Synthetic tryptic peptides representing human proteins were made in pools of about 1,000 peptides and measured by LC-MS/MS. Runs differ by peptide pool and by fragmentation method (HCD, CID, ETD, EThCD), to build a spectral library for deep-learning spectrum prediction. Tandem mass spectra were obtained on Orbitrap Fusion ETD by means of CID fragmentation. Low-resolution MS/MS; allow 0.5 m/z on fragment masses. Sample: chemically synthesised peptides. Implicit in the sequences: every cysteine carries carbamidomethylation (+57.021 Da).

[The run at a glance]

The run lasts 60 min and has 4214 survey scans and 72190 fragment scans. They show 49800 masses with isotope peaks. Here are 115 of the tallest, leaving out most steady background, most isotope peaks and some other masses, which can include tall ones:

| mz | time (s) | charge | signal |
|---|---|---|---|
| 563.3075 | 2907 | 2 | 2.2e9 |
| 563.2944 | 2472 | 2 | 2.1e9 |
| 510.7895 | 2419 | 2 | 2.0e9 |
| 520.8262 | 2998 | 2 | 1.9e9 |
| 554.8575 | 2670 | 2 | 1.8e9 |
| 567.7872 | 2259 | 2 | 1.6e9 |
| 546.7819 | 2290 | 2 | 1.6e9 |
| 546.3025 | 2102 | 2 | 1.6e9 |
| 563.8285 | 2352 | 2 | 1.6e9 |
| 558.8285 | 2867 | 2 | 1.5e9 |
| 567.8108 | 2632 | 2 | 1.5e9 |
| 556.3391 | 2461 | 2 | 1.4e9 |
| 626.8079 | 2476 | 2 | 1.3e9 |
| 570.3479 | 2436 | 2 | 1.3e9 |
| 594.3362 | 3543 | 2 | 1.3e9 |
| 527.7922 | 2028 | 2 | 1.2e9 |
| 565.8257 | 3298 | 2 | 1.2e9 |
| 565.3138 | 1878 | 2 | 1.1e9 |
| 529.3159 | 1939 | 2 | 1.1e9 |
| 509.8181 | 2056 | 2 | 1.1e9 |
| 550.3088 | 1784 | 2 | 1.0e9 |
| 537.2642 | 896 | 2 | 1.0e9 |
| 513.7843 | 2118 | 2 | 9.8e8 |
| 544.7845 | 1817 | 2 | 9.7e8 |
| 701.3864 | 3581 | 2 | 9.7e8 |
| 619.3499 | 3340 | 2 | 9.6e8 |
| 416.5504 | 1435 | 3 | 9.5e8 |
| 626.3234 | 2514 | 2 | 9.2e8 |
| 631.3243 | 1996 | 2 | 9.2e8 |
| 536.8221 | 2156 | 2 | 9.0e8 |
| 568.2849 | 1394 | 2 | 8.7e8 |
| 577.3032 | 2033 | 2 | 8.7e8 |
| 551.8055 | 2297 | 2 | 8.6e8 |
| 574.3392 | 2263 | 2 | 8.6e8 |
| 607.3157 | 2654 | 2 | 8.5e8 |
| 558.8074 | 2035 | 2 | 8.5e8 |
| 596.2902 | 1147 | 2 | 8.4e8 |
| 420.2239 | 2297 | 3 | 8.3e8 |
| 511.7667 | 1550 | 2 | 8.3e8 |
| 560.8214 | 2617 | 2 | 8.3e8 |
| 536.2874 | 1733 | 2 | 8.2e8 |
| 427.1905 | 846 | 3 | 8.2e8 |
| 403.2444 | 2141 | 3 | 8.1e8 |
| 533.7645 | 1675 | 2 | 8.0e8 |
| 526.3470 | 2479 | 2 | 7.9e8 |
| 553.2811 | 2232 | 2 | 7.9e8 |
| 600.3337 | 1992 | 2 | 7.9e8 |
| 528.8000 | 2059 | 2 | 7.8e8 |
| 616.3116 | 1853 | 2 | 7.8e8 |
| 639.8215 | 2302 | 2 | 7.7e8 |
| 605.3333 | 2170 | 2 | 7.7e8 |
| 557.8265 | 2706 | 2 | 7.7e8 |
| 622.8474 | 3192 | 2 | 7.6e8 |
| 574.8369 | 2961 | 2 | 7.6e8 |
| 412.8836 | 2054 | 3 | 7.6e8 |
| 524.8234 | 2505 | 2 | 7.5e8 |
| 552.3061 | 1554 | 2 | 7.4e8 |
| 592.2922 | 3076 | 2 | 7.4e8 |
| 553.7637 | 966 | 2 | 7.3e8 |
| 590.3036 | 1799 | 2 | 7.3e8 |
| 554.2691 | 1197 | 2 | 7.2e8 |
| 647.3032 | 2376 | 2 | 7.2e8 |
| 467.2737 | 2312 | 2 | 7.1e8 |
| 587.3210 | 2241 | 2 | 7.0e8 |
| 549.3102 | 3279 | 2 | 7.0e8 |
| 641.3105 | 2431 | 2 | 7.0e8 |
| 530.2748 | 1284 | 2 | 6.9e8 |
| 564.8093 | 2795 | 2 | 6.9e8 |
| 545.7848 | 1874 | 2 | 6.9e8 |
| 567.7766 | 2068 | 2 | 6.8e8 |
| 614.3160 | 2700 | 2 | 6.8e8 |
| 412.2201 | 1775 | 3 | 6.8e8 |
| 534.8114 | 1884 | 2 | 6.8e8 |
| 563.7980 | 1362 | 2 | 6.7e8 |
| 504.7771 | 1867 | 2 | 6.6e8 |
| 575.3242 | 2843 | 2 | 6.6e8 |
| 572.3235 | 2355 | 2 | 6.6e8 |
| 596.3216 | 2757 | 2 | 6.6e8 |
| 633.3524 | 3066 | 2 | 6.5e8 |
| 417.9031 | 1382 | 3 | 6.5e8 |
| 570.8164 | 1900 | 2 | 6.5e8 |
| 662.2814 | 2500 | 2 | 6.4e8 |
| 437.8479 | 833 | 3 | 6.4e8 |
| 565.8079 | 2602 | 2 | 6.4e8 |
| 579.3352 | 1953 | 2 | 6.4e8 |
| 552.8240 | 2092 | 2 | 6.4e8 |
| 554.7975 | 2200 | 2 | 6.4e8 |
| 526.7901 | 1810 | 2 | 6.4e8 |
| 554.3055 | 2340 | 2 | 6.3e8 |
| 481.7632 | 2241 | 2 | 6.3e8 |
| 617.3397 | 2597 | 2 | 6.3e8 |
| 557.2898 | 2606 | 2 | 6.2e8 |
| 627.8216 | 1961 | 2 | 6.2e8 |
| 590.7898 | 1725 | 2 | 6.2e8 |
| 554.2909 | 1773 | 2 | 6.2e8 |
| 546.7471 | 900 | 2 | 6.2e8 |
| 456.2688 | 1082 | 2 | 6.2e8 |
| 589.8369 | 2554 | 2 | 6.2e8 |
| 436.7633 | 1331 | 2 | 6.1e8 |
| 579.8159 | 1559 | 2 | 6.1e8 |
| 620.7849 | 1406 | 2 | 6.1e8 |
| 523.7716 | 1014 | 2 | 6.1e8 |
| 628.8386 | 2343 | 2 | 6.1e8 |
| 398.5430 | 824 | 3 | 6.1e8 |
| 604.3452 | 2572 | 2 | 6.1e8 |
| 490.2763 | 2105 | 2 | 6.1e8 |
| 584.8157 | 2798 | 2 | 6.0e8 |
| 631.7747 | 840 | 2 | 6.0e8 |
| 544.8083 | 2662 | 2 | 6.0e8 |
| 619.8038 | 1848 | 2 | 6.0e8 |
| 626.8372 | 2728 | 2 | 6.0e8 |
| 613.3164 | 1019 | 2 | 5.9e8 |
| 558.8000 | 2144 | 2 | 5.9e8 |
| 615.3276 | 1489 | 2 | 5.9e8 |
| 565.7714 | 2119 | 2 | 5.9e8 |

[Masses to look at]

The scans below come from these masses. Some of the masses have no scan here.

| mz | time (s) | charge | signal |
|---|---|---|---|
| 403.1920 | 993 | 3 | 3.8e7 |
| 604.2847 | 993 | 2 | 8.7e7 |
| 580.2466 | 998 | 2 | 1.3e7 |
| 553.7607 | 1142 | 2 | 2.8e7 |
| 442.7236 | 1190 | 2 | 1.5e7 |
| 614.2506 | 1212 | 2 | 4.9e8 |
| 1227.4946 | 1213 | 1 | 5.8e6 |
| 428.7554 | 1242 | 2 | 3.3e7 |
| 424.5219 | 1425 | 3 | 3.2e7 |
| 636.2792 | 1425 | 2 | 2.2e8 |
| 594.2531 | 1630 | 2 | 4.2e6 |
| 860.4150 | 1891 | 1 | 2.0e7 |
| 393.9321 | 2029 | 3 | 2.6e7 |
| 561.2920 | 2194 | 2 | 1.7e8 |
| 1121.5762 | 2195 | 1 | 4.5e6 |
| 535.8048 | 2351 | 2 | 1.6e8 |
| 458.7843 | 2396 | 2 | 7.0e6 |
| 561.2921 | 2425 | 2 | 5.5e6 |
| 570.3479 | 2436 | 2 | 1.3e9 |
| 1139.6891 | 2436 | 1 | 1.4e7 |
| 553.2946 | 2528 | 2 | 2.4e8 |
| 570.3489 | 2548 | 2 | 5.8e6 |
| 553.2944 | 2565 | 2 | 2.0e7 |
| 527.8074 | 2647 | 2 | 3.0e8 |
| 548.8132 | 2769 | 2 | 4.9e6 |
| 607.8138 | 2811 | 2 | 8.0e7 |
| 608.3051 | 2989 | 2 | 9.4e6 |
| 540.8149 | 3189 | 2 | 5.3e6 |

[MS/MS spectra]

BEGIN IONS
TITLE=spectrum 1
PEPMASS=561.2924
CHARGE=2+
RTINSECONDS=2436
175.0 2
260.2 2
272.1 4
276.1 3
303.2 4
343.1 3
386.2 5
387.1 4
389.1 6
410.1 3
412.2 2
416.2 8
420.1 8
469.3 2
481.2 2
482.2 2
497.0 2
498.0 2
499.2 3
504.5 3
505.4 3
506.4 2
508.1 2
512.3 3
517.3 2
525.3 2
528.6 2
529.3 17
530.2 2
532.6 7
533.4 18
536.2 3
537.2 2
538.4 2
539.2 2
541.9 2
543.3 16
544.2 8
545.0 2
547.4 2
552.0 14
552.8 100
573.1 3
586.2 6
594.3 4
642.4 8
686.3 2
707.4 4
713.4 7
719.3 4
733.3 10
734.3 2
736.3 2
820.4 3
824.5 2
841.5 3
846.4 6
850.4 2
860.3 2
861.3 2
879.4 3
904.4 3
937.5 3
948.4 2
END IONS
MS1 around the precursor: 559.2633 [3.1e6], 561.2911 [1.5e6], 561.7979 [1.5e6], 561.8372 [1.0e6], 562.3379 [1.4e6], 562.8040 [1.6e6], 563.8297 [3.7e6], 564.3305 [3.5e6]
Peak annotations:
175.0 y1
272.1 y2
276.1 b2
386.2 y3
389.1 b3
481.2 y4-H2O
499.2 y4
536.2 b4
552.0 p-H2O++
586.2 y5
719.3 b6-NH3
733.3 y6
734.3 y6 M+1
736.3 b6
846.4 y7
850.4 b7
Likeliest peptide: M(ox)QLFSLNPR
Confidence in the match: 99%

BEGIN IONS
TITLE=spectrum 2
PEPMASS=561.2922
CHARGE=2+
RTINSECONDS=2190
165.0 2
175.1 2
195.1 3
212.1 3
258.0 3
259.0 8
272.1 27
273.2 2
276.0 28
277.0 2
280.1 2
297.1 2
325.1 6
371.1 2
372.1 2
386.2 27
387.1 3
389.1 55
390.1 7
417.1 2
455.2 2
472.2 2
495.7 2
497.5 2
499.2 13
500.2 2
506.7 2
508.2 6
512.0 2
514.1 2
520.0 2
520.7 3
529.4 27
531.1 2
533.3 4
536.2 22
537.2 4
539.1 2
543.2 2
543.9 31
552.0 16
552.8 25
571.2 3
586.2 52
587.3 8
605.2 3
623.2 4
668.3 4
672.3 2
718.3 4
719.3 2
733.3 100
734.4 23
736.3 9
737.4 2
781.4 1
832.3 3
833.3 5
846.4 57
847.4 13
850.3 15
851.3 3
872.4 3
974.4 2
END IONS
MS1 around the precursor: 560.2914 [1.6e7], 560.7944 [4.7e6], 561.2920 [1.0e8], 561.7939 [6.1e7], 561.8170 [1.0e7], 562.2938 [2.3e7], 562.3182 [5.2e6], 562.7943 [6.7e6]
Same precursor as scan 1, but 4 min earlier. Shared peaks include that scan's b6, b7, y2, y3, y4, y5, y6 and y7.
Peak annotations:
258.0 b2-H2O
259.0 b2-NH3
272.1 y2
276.0 b2
371.1 b3-H2O
386.2 y3
387.1 y3 M+1
389.1 b3
390.1 b3 M+1
499.2 y4
500.2 y4 M+1
508.2 a4
536.2 b4
537.2 b4 M+1
552.0 p-H2O++
586.2 y5
587.3 y5 M+1
605.2 b5-H2O
623.2 b5
718.3 b6-H2O
733.3 y6
734.4 y6 M+1
736.3 b6
737.4 b6 M+1
832.3 b7-H2O
833.3 b7-NH3
846.4 y7
847.4 y7 M+1
850.3 b7
851.3 b7 M+1
Likeliest peptide: M(ox)QLFSLNPR
Confidence in the match: 99%

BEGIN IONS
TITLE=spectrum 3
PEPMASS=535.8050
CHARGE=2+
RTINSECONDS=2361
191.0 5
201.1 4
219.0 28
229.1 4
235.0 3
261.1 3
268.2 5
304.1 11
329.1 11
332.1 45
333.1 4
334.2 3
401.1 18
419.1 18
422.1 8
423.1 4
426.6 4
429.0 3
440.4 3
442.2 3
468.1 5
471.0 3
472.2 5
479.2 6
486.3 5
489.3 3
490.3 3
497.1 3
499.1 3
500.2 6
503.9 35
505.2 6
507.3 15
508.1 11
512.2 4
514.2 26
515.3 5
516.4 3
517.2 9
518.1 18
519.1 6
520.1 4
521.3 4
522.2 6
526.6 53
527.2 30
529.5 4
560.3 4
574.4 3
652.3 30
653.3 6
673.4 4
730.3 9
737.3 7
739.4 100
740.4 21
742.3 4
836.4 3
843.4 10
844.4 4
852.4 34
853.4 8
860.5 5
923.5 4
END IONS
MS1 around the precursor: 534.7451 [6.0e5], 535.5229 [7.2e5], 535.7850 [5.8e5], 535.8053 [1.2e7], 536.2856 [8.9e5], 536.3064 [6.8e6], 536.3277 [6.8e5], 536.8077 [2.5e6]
Peak annotations:
191.0 a2
201.1 b2-H2O
219.0 b2
304.1 a3
329.1 y3
332.1 b3
401.1 b4-H2O
419.1 b4
442.2 y4
514.2 b5-H2O
515.3 b5-H2O M+1
526.6 p-H2O++
652.3 y6
653.3 y6 M+1
739.4 y7
740.4 y7 M+1
742.3 b7
852.4 y8
853.4 y8 M+1
923.5 y9
Likeliest peptide: M(ox)ALSLPLGPR
Confidence in the match: 99%

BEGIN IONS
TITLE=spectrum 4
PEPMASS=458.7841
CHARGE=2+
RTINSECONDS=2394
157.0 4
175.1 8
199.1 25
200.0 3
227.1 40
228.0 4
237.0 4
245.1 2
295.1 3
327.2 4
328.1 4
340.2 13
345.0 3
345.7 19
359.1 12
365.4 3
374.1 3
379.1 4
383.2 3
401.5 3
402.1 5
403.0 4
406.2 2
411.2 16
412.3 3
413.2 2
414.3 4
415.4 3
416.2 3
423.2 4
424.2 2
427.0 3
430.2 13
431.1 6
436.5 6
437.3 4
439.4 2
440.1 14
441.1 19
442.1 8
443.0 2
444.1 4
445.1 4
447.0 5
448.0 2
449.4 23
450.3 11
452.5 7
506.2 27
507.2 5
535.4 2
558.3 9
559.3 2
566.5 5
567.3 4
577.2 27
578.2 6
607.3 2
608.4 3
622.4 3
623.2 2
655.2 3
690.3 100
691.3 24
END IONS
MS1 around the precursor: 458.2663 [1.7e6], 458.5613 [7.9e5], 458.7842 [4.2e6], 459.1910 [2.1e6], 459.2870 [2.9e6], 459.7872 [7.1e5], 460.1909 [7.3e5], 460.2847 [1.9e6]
Peak annotations:
199.1 a2
227.1 b2
340.2 b3
345.7 y6++
359.1 y3
411.2 b4
412.3 b4 M+1
506.2 y4
507.2 y4 M+1
558.3 b5
577.2 y5
578.2 y5 M+1
690.3 y6
691.3 y6 M+1
Likeliest peptide: IIIAFPRS
Confidence in the match: 99%

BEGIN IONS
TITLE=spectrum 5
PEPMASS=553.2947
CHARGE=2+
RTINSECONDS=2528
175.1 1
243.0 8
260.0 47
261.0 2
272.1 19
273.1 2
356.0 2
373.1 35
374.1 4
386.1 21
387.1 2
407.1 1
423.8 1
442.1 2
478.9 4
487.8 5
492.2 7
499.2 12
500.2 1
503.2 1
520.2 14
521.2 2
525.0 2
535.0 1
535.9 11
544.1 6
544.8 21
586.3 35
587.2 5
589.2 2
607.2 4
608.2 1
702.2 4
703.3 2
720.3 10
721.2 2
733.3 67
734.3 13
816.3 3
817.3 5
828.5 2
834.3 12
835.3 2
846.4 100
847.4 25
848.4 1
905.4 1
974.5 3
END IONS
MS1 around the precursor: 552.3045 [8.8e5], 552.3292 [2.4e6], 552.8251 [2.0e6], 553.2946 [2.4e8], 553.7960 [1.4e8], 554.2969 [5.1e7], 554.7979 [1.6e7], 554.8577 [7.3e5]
Compared with scan 2, the neutral mass is about 15.99 Da lighter. Shared peaks include that scan's y2, y3, y4, y5, y6 and y7. Shifted by that mass: that scan's b2 to 260.0, b3 to 373.1, b4 to 520.2, b5 to 607.2, b6 to 720.3.
Peak annotations:
243.0 b2-NH3
260.0 b2
272.1 y2
373.1 b3
374.1 b3 M+1
386.1 y3
387.1 y3 M+1
487.8 y8++
492.2 a4
499.2 y4
500.2 y4 M+1
520.2 b4
521.2 b4 M+1
586.3 y5
587.2 y5 M+1
589.2 b5-H2O
607.2 b5
608.2 b5 M+1
702.2 b6-H2O
720.3 b6
721.2 b6 M+1
733.3 y6
734.3 y6 M+1
816.3 b7-H2O
817.3 b7-NH3
834.3 b7
835.3 b7 M+1
846.4 y7
847.4 y7 M+1
974.5 y8
Likeliest peptide: MQLFSLNPR
Confidence in the match: 99%

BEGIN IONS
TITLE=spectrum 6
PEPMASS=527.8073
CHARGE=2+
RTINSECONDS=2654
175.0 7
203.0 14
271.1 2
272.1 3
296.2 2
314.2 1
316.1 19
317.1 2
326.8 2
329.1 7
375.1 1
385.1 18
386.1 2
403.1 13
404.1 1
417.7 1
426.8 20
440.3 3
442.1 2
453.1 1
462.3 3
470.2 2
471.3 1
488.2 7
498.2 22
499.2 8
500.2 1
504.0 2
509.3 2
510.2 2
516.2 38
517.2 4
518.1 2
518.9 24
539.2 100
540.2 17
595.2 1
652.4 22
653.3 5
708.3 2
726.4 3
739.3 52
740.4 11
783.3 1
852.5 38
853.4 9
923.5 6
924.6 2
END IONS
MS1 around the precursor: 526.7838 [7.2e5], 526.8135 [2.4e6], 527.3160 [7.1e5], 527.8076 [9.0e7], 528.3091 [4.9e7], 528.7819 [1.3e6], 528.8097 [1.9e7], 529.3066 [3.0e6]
Compared with scan 3, the neutral mass is about 16.00 Da lighter. Recurring here: that scan's y3, y6, y7, y8 and y9. Moved by the same mass: that scan's b2 to 203.0, b3 to 316.1, b4 to 403.1, b7 to 726.4.
Peak annotations:
203.0 b2
272.1 y2
316.1 b3
329.1 y3
385.1 b4-H2O
386.1 b4-H2O M+1
403.1 b4
404.1 b4 M+1
426.8 y8++
462.3 y9++
488.2 a5
498.2 b5-H2O
516.2 b5
517.2 b5 M+1
518.9 p-H2O++
539.2 y5
540.2 y5 M+1
652.4 y6
653.3 y6 M+1
708.3 b7-H2O
726.4 b7
739.3 y7
740.4 y7 M+1
783.3 b8
852.5 y8
853.4 y8 M+1
923.5 y9
924.6 y9 M+1
Likeliest peptide: MALSLPLGPR
Confidence in the match: 99%

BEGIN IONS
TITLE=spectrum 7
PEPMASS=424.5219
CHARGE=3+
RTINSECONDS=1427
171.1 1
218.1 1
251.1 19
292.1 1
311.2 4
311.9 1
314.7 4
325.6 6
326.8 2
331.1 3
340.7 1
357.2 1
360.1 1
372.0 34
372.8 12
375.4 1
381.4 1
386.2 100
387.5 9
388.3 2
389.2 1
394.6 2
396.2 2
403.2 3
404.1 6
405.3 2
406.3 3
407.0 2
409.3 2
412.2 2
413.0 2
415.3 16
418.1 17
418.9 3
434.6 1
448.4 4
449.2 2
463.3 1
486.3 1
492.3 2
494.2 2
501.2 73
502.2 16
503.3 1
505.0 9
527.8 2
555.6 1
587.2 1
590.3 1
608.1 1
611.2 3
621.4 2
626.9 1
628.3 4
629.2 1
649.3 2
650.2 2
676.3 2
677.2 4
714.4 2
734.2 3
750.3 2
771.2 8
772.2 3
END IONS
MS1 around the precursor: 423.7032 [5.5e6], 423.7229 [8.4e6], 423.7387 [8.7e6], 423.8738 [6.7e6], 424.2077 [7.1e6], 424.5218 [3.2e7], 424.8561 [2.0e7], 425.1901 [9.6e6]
Peak annotations:
251.1 y5++
331.1 y6++
386.2 b5++
501.2 y5
502.2 y5 M+1
527.8 b8++
611.2 b4
771.2 b5
772.2 b5 M+1
Likeliest peptide: YHFYCPGEAK
Confidence in the match: 99%

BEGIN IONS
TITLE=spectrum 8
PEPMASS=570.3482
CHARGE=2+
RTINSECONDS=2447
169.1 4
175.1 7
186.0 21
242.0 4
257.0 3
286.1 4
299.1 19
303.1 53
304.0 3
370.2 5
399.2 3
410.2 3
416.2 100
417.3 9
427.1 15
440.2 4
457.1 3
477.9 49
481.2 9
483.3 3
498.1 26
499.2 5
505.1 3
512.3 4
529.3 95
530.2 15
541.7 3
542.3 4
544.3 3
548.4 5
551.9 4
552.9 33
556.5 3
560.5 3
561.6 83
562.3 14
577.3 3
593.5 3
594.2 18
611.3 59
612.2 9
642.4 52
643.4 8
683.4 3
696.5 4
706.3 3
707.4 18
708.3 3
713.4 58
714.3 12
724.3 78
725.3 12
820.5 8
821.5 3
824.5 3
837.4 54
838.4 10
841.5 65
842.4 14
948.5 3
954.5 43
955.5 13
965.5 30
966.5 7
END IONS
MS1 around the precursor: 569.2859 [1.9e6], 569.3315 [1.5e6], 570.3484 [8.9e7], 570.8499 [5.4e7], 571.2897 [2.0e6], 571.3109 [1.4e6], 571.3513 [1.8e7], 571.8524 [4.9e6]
Peak annotations:
169.1 b2-NH3
175.1 y1
186.0 b2
286.1 y2-NH3
299.1 b3
303.1 y2
410.2 b4-NH3
416.2 y3
417.3 y3 M+1
427.1 b4
477.9 y8++
481.2 b5-NH3
498.1 b5
499.2 b5 M+1
512.3 y4-NH3
529.3 y4
530.2 y4 M+1
561.6 p-H2O++
562.3 p-NH3++
594.2 b6-NH3
611.3 b6
612.2 b6 M+1
642.4 y5
643.4 y5 M+1
706.3 b7-H2O
707.4 b7-NH3
708.3 b7-NH3 M+1
713.4 y6
714.3 y6 M+1
724.3 b7
725.3 b7 M+1
820.5 b8-NH3
821.5 b8-NH3 M+1
837.4 b8
838.4 b8 M+1
841.5 y7
842.4 y7 M+1
948.5 b9-NH3
954.5 y8
955.5 y8 M+1
965.5 b9
966.5 b9 M+1
Likeliest peptide: GQLQALLLQR
Confidence in the match: 99%

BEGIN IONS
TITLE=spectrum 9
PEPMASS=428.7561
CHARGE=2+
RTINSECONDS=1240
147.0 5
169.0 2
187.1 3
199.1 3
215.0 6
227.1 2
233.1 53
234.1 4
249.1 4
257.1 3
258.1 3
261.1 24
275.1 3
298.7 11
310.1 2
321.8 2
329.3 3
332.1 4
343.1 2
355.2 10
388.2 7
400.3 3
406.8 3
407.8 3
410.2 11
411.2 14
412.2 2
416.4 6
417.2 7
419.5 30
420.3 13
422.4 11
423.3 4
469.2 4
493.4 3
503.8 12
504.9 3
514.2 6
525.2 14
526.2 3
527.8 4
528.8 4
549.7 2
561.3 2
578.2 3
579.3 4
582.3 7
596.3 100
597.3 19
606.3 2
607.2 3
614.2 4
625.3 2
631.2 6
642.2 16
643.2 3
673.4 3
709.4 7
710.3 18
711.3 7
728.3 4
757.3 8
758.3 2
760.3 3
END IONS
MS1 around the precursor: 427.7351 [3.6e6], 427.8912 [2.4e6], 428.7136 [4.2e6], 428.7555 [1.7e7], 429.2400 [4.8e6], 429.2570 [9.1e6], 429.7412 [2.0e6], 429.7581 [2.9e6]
Peak annotations:
147.0 y1
233.1 a2
257.1 y2-H2O
258.1 y2-NH3
261.1 b2
275.1 y2
298.7 y5++
332.1 b3
355.2 y6++
388.2 y3
419.5 p-H2O++
469.2 b4
525.2 y4
526.2 y4 M+1
579.3 y5-NH3
582.3 b5
596.3 y5
597.3 y5 M+1
709.4 y6
710.3 b6
711.3 b6 M+1
Likeliest peptide: FLAHIQK
Confidence in the match: 99%

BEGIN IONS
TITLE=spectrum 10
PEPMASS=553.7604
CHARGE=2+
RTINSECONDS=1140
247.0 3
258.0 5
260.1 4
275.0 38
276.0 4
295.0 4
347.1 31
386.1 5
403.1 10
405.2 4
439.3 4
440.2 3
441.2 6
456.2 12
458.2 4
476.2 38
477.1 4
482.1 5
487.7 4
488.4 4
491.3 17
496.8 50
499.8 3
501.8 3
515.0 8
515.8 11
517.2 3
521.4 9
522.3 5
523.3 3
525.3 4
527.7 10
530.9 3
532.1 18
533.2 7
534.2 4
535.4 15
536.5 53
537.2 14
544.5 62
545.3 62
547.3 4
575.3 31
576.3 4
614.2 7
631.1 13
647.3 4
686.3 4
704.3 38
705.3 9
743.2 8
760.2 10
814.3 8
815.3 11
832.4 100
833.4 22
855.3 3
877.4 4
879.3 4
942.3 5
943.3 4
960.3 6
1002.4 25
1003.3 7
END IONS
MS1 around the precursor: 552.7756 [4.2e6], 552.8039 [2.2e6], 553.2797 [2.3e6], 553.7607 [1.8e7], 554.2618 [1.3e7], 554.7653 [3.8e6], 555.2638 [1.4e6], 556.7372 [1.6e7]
Peak annotations:
247.0 a2
258.0 b2-NH3
260.1 y2
275.0 b2
347.1 y3
386.1 b3-NH3
403.1 b3
458.2 y4-H2O
476.2 y4
477.1 y4 M+1
496.8 y8++
515.0 b4-NH3
532.1 b4
533.2 b4 M+1
544.5 p-H2O++
575.3 y5
576.3 y5 M+1
614.2 b5-NH3
631.1 b5
686.3 y6-H2O
704.3 y6
705.3 y6 M+1
743.2 b6-NH3
760.2 b6
814.3 y7-H2O
815.3 y7-NH3
832.4 y7
833.4 y7 M+1
942.3 b8-H2O
960.3 b8
Likeliest peptide: NCQEVESLK
Confidence in the match: 99%

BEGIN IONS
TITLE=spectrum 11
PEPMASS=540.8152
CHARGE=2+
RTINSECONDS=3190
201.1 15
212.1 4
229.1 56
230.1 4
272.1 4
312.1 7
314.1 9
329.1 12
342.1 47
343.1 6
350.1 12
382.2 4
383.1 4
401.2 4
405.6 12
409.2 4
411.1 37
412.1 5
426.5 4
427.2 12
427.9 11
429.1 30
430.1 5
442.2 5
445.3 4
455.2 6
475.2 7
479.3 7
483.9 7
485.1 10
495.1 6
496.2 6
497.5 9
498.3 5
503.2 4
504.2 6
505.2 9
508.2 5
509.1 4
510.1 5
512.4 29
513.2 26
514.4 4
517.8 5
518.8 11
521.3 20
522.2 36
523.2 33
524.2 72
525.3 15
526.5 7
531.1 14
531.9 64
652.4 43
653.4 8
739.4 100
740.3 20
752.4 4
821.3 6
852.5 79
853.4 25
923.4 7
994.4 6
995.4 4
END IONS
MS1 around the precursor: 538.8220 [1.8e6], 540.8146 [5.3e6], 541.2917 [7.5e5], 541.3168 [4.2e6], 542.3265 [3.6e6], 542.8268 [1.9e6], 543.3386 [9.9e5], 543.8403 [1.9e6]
Relative to scan 6, the neutral mass is about 26.02 Da heavier. Shared peaks include that scan's y2, y3, y6, y7, y8, y8++ and y9. Moved by the same mass: scan 6's b2 to 229.1, b3 to 342.1, b4 to 429.1, b7 to 752.4.
Peak annotations:
201.1 a2
229.1 b2
272.1 y2
312.1 y3-NH3
314.1 a3
329.1 y3
342.1 b3
401.2 a4
411.1 b4-H2O
427.2 y8++
429.1 b4
430.1 b4 M+1
442.2 y4
522.2 y5-NH3
524.2 b5-H2O
525.3 b5-H2O M+1
531.9 p-H2O++
652.4 y6
653.4 y6 M+1
739.4 y7
740.3 y7 M+1
752.4 b7
852.5 y8
853.4 y8 M+1
923.4 y9
Likeliest peptide: (+26)-MALSLPLGPR
Confidence in the match: 85%

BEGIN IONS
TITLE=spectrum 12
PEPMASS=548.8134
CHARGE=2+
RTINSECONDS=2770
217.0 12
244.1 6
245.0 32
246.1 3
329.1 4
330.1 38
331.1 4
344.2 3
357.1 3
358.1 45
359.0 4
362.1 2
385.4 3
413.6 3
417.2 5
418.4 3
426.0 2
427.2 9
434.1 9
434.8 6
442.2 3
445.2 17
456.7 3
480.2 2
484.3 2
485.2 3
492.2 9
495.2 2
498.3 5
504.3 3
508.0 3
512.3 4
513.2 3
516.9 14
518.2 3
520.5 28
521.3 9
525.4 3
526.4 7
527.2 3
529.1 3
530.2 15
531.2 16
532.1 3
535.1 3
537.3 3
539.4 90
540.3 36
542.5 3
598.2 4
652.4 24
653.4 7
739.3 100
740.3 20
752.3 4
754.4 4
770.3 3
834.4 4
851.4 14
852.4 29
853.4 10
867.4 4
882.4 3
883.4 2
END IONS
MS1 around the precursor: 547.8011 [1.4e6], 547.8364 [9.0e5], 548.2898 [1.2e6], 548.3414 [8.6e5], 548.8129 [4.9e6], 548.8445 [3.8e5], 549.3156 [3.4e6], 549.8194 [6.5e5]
Compared with scan 6, the neutral mass is about 42.01 Da heavier. Recurring here: scan 6's y3, y5, y6, y7 and y8. Moved by the same mass: scan 6's b2 to 245.0, b3 to 358.1, b4 to 445.2.
Peak annotations:
217.0 a2
245.0 b2
329.1 y3
330.1 a3
358.1 b3
359.0 b3 M+1
417.2 a4
427.2 b4-H2O
442.2 y4
445.2 b4
530.2 a5
539.4 y5
652.4 y6
653.4 y6 M+1
739.3 y7
740.3 y7 M+1
834.4 y8-H2O
852.4 y8
853.4 y8 M+1
Likeliest peptide: (ac)-MALSLPLGPR
Confidence in the match: 99%

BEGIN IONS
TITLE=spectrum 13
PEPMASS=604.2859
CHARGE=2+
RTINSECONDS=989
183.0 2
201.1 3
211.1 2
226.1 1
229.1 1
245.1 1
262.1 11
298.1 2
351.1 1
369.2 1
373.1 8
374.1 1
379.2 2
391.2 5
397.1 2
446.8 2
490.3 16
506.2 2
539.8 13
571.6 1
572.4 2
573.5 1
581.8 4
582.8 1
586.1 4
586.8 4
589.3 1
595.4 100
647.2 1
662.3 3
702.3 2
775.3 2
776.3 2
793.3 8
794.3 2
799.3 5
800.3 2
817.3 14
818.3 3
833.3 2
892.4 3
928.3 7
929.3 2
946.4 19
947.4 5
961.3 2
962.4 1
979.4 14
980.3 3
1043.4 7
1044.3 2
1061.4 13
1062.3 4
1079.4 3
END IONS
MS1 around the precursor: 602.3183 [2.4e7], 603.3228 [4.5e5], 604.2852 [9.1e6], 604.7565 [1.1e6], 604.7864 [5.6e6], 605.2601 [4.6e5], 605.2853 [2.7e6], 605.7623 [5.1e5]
Peak annotations:
201.1 a2
262.1 y2
298.1 b3-H2O
373.1 y3-H2O
391.2 y3
490.3 y8++
506.2 y4
539.8 y9++
595.4 p-H2O++
662.3 y5
702.3 b6
775.3 y6-H2O
793.3 y6
794.3 y6 M+1
799.3 b7-H2O
817.3 b7
818.3 b7 M+1
892.4 y7
928.3 b8-H2O
946.4 b8
947.4 b8 M+1
961.3 y8-H2O
979.4 y8
980.3 y8 M+1
1043.4 b9-H2O
1061.4 b9
1062.3 b9 M+1
Likeliest peptide: EVSVMRDEDK
Confidence in the match: 99%

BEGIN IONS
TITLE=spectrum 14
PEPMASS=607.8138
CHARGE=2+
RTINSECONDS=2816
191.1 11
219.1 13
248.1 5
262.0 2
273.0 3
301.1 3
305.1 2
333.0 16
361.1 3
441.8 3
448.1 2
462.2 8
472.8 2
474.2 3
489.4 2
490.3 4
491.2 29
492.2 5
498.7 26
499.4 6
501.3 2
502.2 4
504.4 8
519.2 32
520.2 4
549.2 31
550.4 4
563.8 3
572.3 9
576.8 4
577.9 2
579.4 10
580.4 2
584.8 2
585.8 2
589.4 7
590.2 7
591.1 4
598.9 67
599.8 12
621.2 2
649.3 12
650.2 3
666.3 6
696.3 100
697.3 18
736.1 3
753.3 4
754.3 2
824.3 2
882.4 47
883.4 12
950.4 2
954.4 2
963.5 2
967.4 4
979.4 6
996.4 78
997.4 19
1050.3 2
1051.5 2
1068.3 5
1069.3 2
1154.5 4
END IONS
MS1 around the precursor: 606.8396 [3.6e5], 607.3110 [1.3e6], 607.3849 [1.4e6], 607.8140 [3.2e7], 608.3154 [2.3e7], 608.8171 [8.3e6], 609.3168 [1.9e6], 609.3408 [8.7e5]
Peak annotations:
191.1 a2
219.1 b2
248.1 y2
305.1 a3
333.0 b3
361.1 y3
441.8 y7++
462.2 y4
491.2 a4
498.7 y8++
501.3 b4-H2O
502.2 b4-NH3
519.2 b4
520.2 b4 M+1
549.2 y5
550.4 y5 M+1
572.3 y9++
598.9 p-H2O++
649.3 b5-NH3
650.2 b5-NH3 M+1
666.3 b5
696.3 y6
697.3 y6 M+1
753.3 b6
754.3 b6 M+1
882.4 y7
883.4 y7 M+1
950.4 b8-NH3
967.4 b8
979.4 y8-NH3
996.4 y8
997.4 y8 M+1
1051.5 b9-NH3
1068.3 b9
1069.3 b9 M+1
Likeliest peptide: AFNWFSTLTK
Confidence in the match: 99%

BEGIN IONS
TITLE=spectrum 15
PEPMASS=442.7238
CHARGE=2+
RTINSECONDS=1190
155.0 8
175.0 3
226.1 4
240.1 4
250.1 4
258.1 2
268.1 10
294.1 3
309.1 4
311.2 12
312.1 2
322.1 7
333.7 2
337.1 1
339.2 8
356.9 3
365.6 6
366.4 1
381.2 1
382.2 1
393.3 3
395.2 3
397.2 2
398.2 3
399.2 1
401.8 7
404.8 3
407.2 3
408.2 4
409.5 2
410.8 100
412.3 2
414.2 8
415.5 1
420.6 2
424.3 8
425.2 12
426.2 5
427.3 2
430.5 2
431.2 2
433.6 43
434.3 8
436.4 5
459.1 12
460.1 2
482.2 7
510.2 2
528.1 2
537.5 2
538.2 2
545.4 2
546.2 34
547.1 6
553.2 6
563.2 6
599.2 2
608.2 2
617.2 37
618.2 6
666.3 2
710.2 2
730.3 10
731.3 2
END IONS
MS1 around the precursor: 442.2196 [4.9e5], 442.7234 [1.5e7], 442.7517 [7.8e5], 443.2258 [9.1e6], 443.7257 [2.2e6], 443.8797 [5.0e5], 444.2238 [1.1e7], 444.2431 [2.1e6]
Peak annotations:
155.0 b2
175.0 y1
240.1 a3
250.1 b3-H2O
268.1 b3
309.1 y5++
311.2 a4
322.1 y2
339.2 b4
365.6 y6++
398.2 a5
408.2 b5-H2O
414.2 y7++
426.2 b5
427.3 b5 M+1
433.6 p-H2O++
459.1 y3
460.1 y3 M+1
528.1 y4-H2O
546.2 y4
547.1 y4 M+1
563.2 b6
617.2 y5
618.2 y5 M+1
710.2 b7
730.3 y6
731.3 y6 M+1
Likeliest peptide: GPLASHM(ox)R
Confidence in the match: 99%

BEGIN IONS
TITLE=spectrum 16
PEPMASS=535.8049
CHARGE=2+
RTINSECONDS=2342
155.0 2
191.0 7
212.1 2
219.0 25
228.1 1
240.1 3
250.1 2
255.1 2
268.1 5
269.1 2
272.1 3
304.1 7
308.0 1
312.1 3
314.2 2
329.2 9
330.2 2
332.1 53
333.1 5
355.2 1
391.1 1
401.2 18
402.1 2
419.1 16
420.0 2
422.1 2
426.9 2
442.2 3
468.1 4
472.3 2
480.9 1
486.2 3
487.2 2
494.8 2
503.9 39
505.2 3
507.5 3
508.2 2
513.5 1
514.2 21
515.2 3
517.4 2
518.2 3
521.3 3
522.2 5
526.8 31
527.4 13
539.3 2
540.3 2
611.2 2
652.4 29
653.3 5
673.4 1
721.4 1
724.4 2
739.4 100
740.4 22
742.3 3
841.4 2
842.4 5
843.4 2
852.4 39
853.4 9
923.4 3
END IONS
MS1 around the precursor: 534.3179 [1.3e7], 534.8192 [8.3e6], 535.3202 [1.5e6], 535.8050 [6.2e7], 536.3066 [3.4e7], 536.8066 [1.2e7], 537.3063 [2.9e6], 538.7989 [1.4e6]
The same precursor as scan 3 and at about the same time. Recurring here: that scan's b4, b7, y3, y4, y6, y7, y8 and y9.
Peak annotations:
191.0 a2
219.0 b2
272.1 y2
304.1 a3
312.1 y3-NH3
314.2 b3-H2O
329.2 y3
332.1 b3
401.2 b4-H2O
419.1 b4
420.0 b4 M+1
442.2 y4
514.2 b5-H2O
515.2 b5-H2O M+1
521.3 y5-H2O
522.2 y5-NH3
526.8 p-H2O++
539.3 y5
652.4 y6
653.3 y6 M+1
739.4 y7
740.4 y7 M+1
742.3 b7
852.4 y8
853.4 y8 M+1
923.4 y9
Likeliest peptide: M(ox)ALSLPLGPR
Confidence in the match: 99%

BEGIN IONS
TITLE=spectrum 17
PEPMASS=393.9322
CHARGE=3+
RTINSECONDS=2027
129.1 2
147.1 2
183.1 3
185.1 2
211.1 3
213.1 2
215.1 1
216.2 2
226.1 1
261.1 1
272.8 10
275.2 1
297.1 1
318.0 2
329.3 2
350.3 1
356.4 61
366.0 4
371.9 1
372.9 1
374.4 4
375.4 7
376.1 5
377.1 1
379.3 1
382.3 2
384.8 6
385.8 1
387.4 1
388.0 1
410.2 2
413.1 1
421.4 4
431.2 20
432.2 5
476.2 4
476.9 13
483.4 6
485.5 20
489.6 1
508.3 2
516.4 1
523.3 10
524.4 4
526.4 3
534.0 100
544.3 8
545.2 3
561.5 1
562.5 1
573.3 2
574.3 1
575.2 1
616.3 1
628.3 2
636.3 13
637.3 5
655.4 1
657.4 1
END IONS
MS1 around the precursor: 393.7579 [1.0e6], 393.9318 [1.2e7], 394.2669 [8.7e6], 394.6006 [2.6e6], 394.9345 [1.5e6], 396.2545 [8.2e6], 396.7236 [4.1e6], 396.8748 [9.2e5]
Peak annotations:
183.1 a2
211.1 b2
272.8 y5++
356.4 y10+++
374.4 y3
375.4 b7++
410.2 b4
421.4 y8++
431.2 y4
432.2 y4 M+1
476.9 y9-NH3++
485.5 y9++
523.3 b5
524.4 b5 M+1
534.0 y10++
544.3 y5
545.2 y5 M+1
636.3 b6
637.3 b6 M+1
Likeliest peptide: LPQALIIGVKK
Confidence in the match: 50%
Close rivals: LPQAIIIGVKK (prob. 50%)

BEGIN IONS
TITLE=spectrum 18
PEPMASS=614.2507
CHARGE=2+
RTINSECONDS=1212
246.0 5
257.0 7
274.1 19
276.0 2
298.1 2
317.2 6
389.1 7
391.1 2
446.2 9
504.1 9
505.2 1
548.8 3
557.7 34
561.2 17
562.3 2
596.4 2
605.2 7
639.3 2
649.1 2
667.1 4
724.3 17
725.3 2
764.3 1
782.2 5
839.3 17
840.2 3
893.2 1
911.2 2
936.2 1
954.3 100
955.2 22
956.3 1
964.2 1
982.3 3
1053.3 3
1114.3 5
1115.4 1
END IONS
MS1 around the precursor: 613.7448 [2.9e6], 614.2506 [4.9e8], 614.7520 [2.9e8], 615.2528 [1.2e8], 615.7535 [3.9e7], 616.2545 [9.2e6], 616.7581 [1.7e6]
Peak annotations:
257.0 b2-NH3
274.1 b2
317.2 y3
389.1 b3
446.2 y4
504.1 b4
505.2 b4 M+1
548.8 y9-H2O++
557.7 y9++
561.2 y5
562.3 y5 M+1
605.2 p-H2O++
667.1 b5
724.3 y6
725.3 y6 M+1
782.2 b6
839.3 y7
840.2 y7 M+1
893.2 b7-H2O
911.2 b7
954.3 y8
955.2 y8 M+1
982.3 b8
1053.3 b9
1114.3 y9
1115.4 y9 M+1
Likeliest peptide: LCDDYDEAAR
Confidence in the match: 99%

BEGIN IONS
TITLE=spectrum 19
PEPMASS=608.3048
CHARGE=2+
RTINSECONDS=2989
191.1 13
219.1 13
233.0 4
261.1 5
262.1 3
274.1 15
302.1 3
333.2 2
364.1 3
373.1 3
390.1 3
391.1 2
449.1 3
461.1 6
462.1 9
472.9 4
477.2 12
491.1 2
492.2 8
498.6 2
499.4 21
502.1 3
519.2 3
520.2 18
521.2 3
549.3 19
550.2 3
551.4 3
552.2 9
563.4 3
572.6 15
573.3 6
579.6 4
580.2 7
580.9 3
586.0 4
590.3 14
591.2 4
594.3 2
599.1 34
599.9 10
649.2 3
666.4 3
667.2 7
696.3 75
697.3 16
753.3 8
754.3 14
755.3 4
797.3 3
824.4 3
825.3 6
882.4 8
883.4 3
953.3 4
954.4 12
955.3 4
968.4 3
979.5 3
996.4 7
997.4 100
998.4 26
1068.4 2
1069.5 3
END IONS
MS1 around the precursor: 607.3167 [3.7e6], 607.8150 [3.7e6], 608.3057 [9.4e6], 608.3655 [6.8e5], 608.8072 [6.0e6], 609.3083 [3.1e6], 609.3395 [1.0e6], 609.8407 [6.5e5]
Against scan 14, the neutral mass is about 0.98 Da heavier. Recurring here: scan 14's b2, y4, y5, y6, y7 and y9++.
Peak annotations:
191.1 a2
219.1 b2
462.1 y4
492.2 a4
499.4 y8++
502.1 b4-H2O
520.2 b4
521.2 b4 M+1
549.3 y5
550.2 y5 M+1
572.6 y9++
599.1 p-H2O++
649.2 b5-H2O
667.2 b5
696.3 y6
697.3 y6 M+1
754.3 b6
755.3 b6 M+1
882.4 y7
883.4 y7 M+1
968.4 b8
979.5 y8-H2O
997.4 y8
998.4 y8 M+1
1069.5 b9
Likeliest peptide: AFN(deam)WFSTLTK
Confidence in the match: 95%

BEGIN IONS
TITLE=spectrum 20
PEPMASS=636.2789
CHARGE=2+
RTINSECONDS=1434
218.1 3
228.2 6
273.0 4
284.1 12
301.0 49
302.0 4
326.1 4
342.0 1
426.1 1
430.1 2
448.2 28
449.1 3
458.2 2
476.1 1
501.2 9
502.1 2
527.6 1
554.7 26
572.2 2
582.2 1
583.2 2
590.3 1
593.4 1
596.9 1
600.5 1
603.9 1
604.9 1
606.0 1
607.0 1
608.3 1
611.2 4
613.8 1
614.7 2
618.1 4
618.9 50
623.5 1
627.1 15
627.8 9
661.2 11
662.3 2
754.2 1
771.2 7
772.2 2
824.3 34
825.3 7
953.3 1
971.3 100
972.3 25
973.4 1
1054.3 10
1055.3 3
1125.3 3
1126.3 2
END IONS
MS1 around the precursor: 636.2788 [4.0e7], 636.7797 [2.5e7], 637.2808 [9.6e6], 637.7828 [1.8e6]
The same neutral mass as scan 7, in a different charge state and at about the same time. Recurring here: that scan's b4, b5 and y5.
Peak annotations:
218.1 y2
273.0 a2
284.1 b2-NH3
301.0 b2
430.1 b3-H2O
448.2 b3
449.1 b3 M+1
501.2 y5
502.1 y5 M+1
554.7 y9++
583.2 a4
611.2 b4
627.1 p-H2O++
661.2 y6
662.3 y6 M+1
771.2 b5
772.2 b5 M+1
824.3 y7
825.3 y7 M+1
971.3 y8
972.3 y8 M+1
1054.3 b8
1055.3 b8 M+1
1125.3 b9
1126.3 b9 M+1
Likeliest peptide: YHFYCPGEAK
Confidence in the match: 99%

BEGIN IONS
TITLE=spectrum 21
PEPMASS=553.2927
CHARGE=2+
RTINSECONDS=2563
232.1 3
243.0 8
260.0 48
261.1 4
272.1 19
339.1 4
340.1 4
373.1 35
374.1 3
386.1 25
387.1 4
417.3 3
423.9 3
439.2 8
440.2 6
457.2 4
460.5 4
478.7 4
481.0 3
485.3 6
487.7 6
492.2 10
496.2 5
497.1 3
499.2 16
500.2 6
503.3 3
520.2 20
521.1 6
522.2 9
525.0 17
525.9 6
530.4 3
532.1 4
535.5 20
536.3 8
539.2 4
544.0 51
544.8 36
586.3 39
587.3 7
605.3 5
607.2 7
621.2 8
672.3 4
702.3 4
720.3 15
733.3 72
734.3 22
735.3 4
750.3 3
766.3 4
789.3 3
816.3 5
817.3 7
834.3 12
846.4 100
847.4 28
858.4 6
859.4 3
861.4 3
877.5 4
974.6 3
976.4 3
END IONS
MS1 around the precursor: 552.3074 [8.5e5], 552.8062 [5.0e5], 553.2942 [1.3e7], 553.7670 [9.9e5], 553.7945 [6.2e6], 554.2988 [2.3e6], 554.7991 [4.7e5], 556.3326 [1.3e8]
Same precursor as scan 5. Recurring here: scan 5's y2, y3, y4, y5, y6, y7, y8 and y8++.
Peak annotations:
232.1 a2
243.0 b2-NH3
260.0 b2
272.1 y2
373.1 b3
374.1 b3 M+1
386.1 y3
387.1 y3 M+1
487.7 y8++
492.2 a4
499.2 y4
500.2 y4 M+1
503.3 b4-NH3
520.2 b4
521.1 b4 M+1
544.0 p-H2O++
586.3 y5
587.3 y5 M+1
607.2 b5
702.3 b6-H2O
720.3 b6
733.3 y6
734.3 y6 M+1
816.3 b7-H2O
817.3 b7-NH3
834.3 b7
846.4 y7
847.4 y7 M+1
974.6 y8
Likeliest peptide: MQLFSLNPR
Confidence in the match: 99%

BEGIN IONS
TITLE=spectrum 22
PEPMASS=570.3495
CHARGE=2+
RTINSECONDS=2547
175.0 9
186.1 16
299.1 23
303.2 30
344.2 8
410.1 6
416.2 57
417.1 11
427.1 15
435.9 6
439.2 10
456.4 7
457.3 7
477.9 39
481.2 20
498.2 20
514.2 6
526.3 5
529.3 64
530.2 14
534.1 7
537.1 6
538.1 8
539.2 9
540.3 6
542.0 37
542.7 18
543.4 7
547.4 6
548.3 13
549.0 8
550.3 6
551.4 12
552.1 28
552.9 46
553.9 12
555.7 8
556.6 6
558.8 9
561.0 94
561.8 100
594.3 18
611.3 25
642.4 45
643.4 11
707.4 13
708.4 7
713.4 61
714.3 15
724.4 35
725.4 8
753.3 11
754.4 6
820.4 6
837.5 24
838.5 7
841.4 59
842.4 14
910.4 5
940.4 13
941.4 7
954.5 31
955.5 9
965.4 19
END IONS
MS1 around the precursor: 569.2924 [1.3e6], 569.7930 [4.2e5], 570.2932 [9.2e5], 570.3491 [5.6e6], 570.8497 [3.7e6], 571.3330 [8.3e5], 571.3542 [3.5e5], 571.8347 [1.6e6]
The same precursor as scan 8, but 2 min later. The peaks in common include scan 8's y2, y3, y4, y5, y6, y7, y8 and y8++.
Peak annotations:
175.0 y1
186.1 b2
299.1 b3
303.2 y2
410.1 b4-NH3
416.2 y3
417.1 y3 M+1
427.1 b4
477.9 y8++
481.2 b5-NH3
498.2 b5
529.3 y4
530.2 y4 M+1
542.0 y9++
561.0 p-H2O++
594.3 b6-NH3
611.3 b6
642.4 y5
643.4 y5 M+1
707.4 b7-NH3
708.4 b7-NH3 M+1
713.4 y6
714.3 y6 M+1
724.4 b7
725.4 b7 M+1
820.4 b8-NH3
837.5 b8
838.5 b8 M+1
841.4 y7
842.4 y7 M+1
954.5 y8
955.5 y8 M+1
965.4 b9
Likeliest peptide: GQLQALLLQR
Confidence in the match: 99%

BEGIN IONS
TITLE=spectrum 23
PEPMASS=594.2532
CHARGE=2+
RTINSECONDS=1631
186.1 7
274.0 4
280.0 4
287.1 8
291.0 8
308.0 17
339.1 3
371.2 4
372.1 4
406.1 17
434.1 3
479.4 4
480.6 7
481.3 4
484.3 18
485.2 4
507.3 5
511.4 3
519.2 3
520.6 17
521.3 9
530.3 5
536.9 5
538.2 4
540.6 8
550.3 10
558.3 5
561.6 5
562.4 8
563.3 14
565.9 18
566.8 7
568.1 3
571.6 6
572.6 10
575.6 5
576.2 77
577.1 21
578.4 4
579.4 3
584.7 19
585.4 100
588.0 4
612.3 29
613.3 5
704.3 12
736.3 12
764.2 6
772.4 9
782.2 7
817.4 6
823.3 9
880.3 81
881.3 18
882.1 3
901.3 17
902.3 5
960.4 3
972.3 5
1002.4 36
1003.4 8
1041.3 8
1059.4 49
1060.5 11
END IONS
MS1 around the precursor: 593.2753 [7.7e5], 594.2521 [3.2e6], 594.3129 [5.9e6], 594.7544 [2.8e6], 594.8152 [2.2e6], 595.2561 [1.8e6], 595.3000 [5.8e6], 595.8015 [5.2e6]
Peak annotations:
280.0 a2
308.0 b2
406.1 y3
434.1 b4-H2O
519.2 y4
520.6 y9++
558.3 y5-H2O
576.2 y5
577.1 y5 M+1
585.4 p-H2O++
736.3 y6
764.2 b7-H2O
782.2 b7
823.3 y7
880.3 y8
881.3 y8 M+1
1041.3 b9
Likeliest peptide: FCGSCGICVK
Confidence in the match: 99%

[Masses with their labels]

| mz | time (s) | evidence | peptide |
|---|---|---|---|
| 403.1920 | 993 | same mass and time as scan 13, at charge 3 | EVSVMRDEDK |
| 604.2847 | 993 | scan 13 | EVSVMRDEDK |
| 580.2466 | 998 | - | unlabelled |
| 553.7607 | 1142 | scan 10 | NCQEVESLK |
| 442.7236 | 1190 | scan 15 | GPLASHM(ox)R |
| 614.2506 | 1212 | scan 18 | LCDDYDEAAR |
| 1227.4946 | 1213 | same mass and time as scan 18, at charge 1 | LCDDYDEAAR |
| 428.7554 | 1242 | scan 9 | FLAHIQK |
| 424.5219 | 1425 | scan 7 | YHFYCPGEAK |
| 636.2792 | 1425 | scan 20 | YHFYCPGEAK |
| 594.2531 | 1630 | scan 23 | FCGSCGICVK |
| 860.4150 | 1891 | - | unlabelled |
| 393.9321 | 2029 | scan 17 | LPQALIIGVKK (I or L uncertain) |
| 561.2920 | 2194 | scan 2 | M(ox)QLFSLNPR |
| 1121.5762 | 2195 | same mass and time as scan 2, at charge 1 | M(ox)QLFSLNPR |
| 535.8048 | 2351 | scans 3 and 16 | M(ox)ALSLPLGPR |
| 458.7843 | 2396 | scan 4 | IIIAFPRS |
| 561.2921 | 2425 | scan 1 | M(ox)QLFSLNPR |
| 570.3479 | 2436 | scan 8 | GQLQALLLQR |
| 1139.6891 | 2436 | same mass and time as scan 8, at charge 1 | GQLQALLLQR |
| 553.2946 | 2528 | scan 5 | MQLFSLNPR |
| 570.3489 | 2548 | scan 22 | GQLQALLLQR |
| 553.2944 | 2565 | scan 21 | MQLFSLNPR |
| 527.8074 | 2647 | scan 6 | MALSLPLGPR |
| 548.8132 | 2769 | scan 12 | (ac)-MALSLPLGPR |
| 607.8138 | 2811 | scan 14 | AFNWFSTLTK |
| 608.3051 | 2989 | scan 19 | AFN(deam)WFSTLTK |
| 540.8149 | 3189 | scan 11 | (+26)-MALSLPLGPR |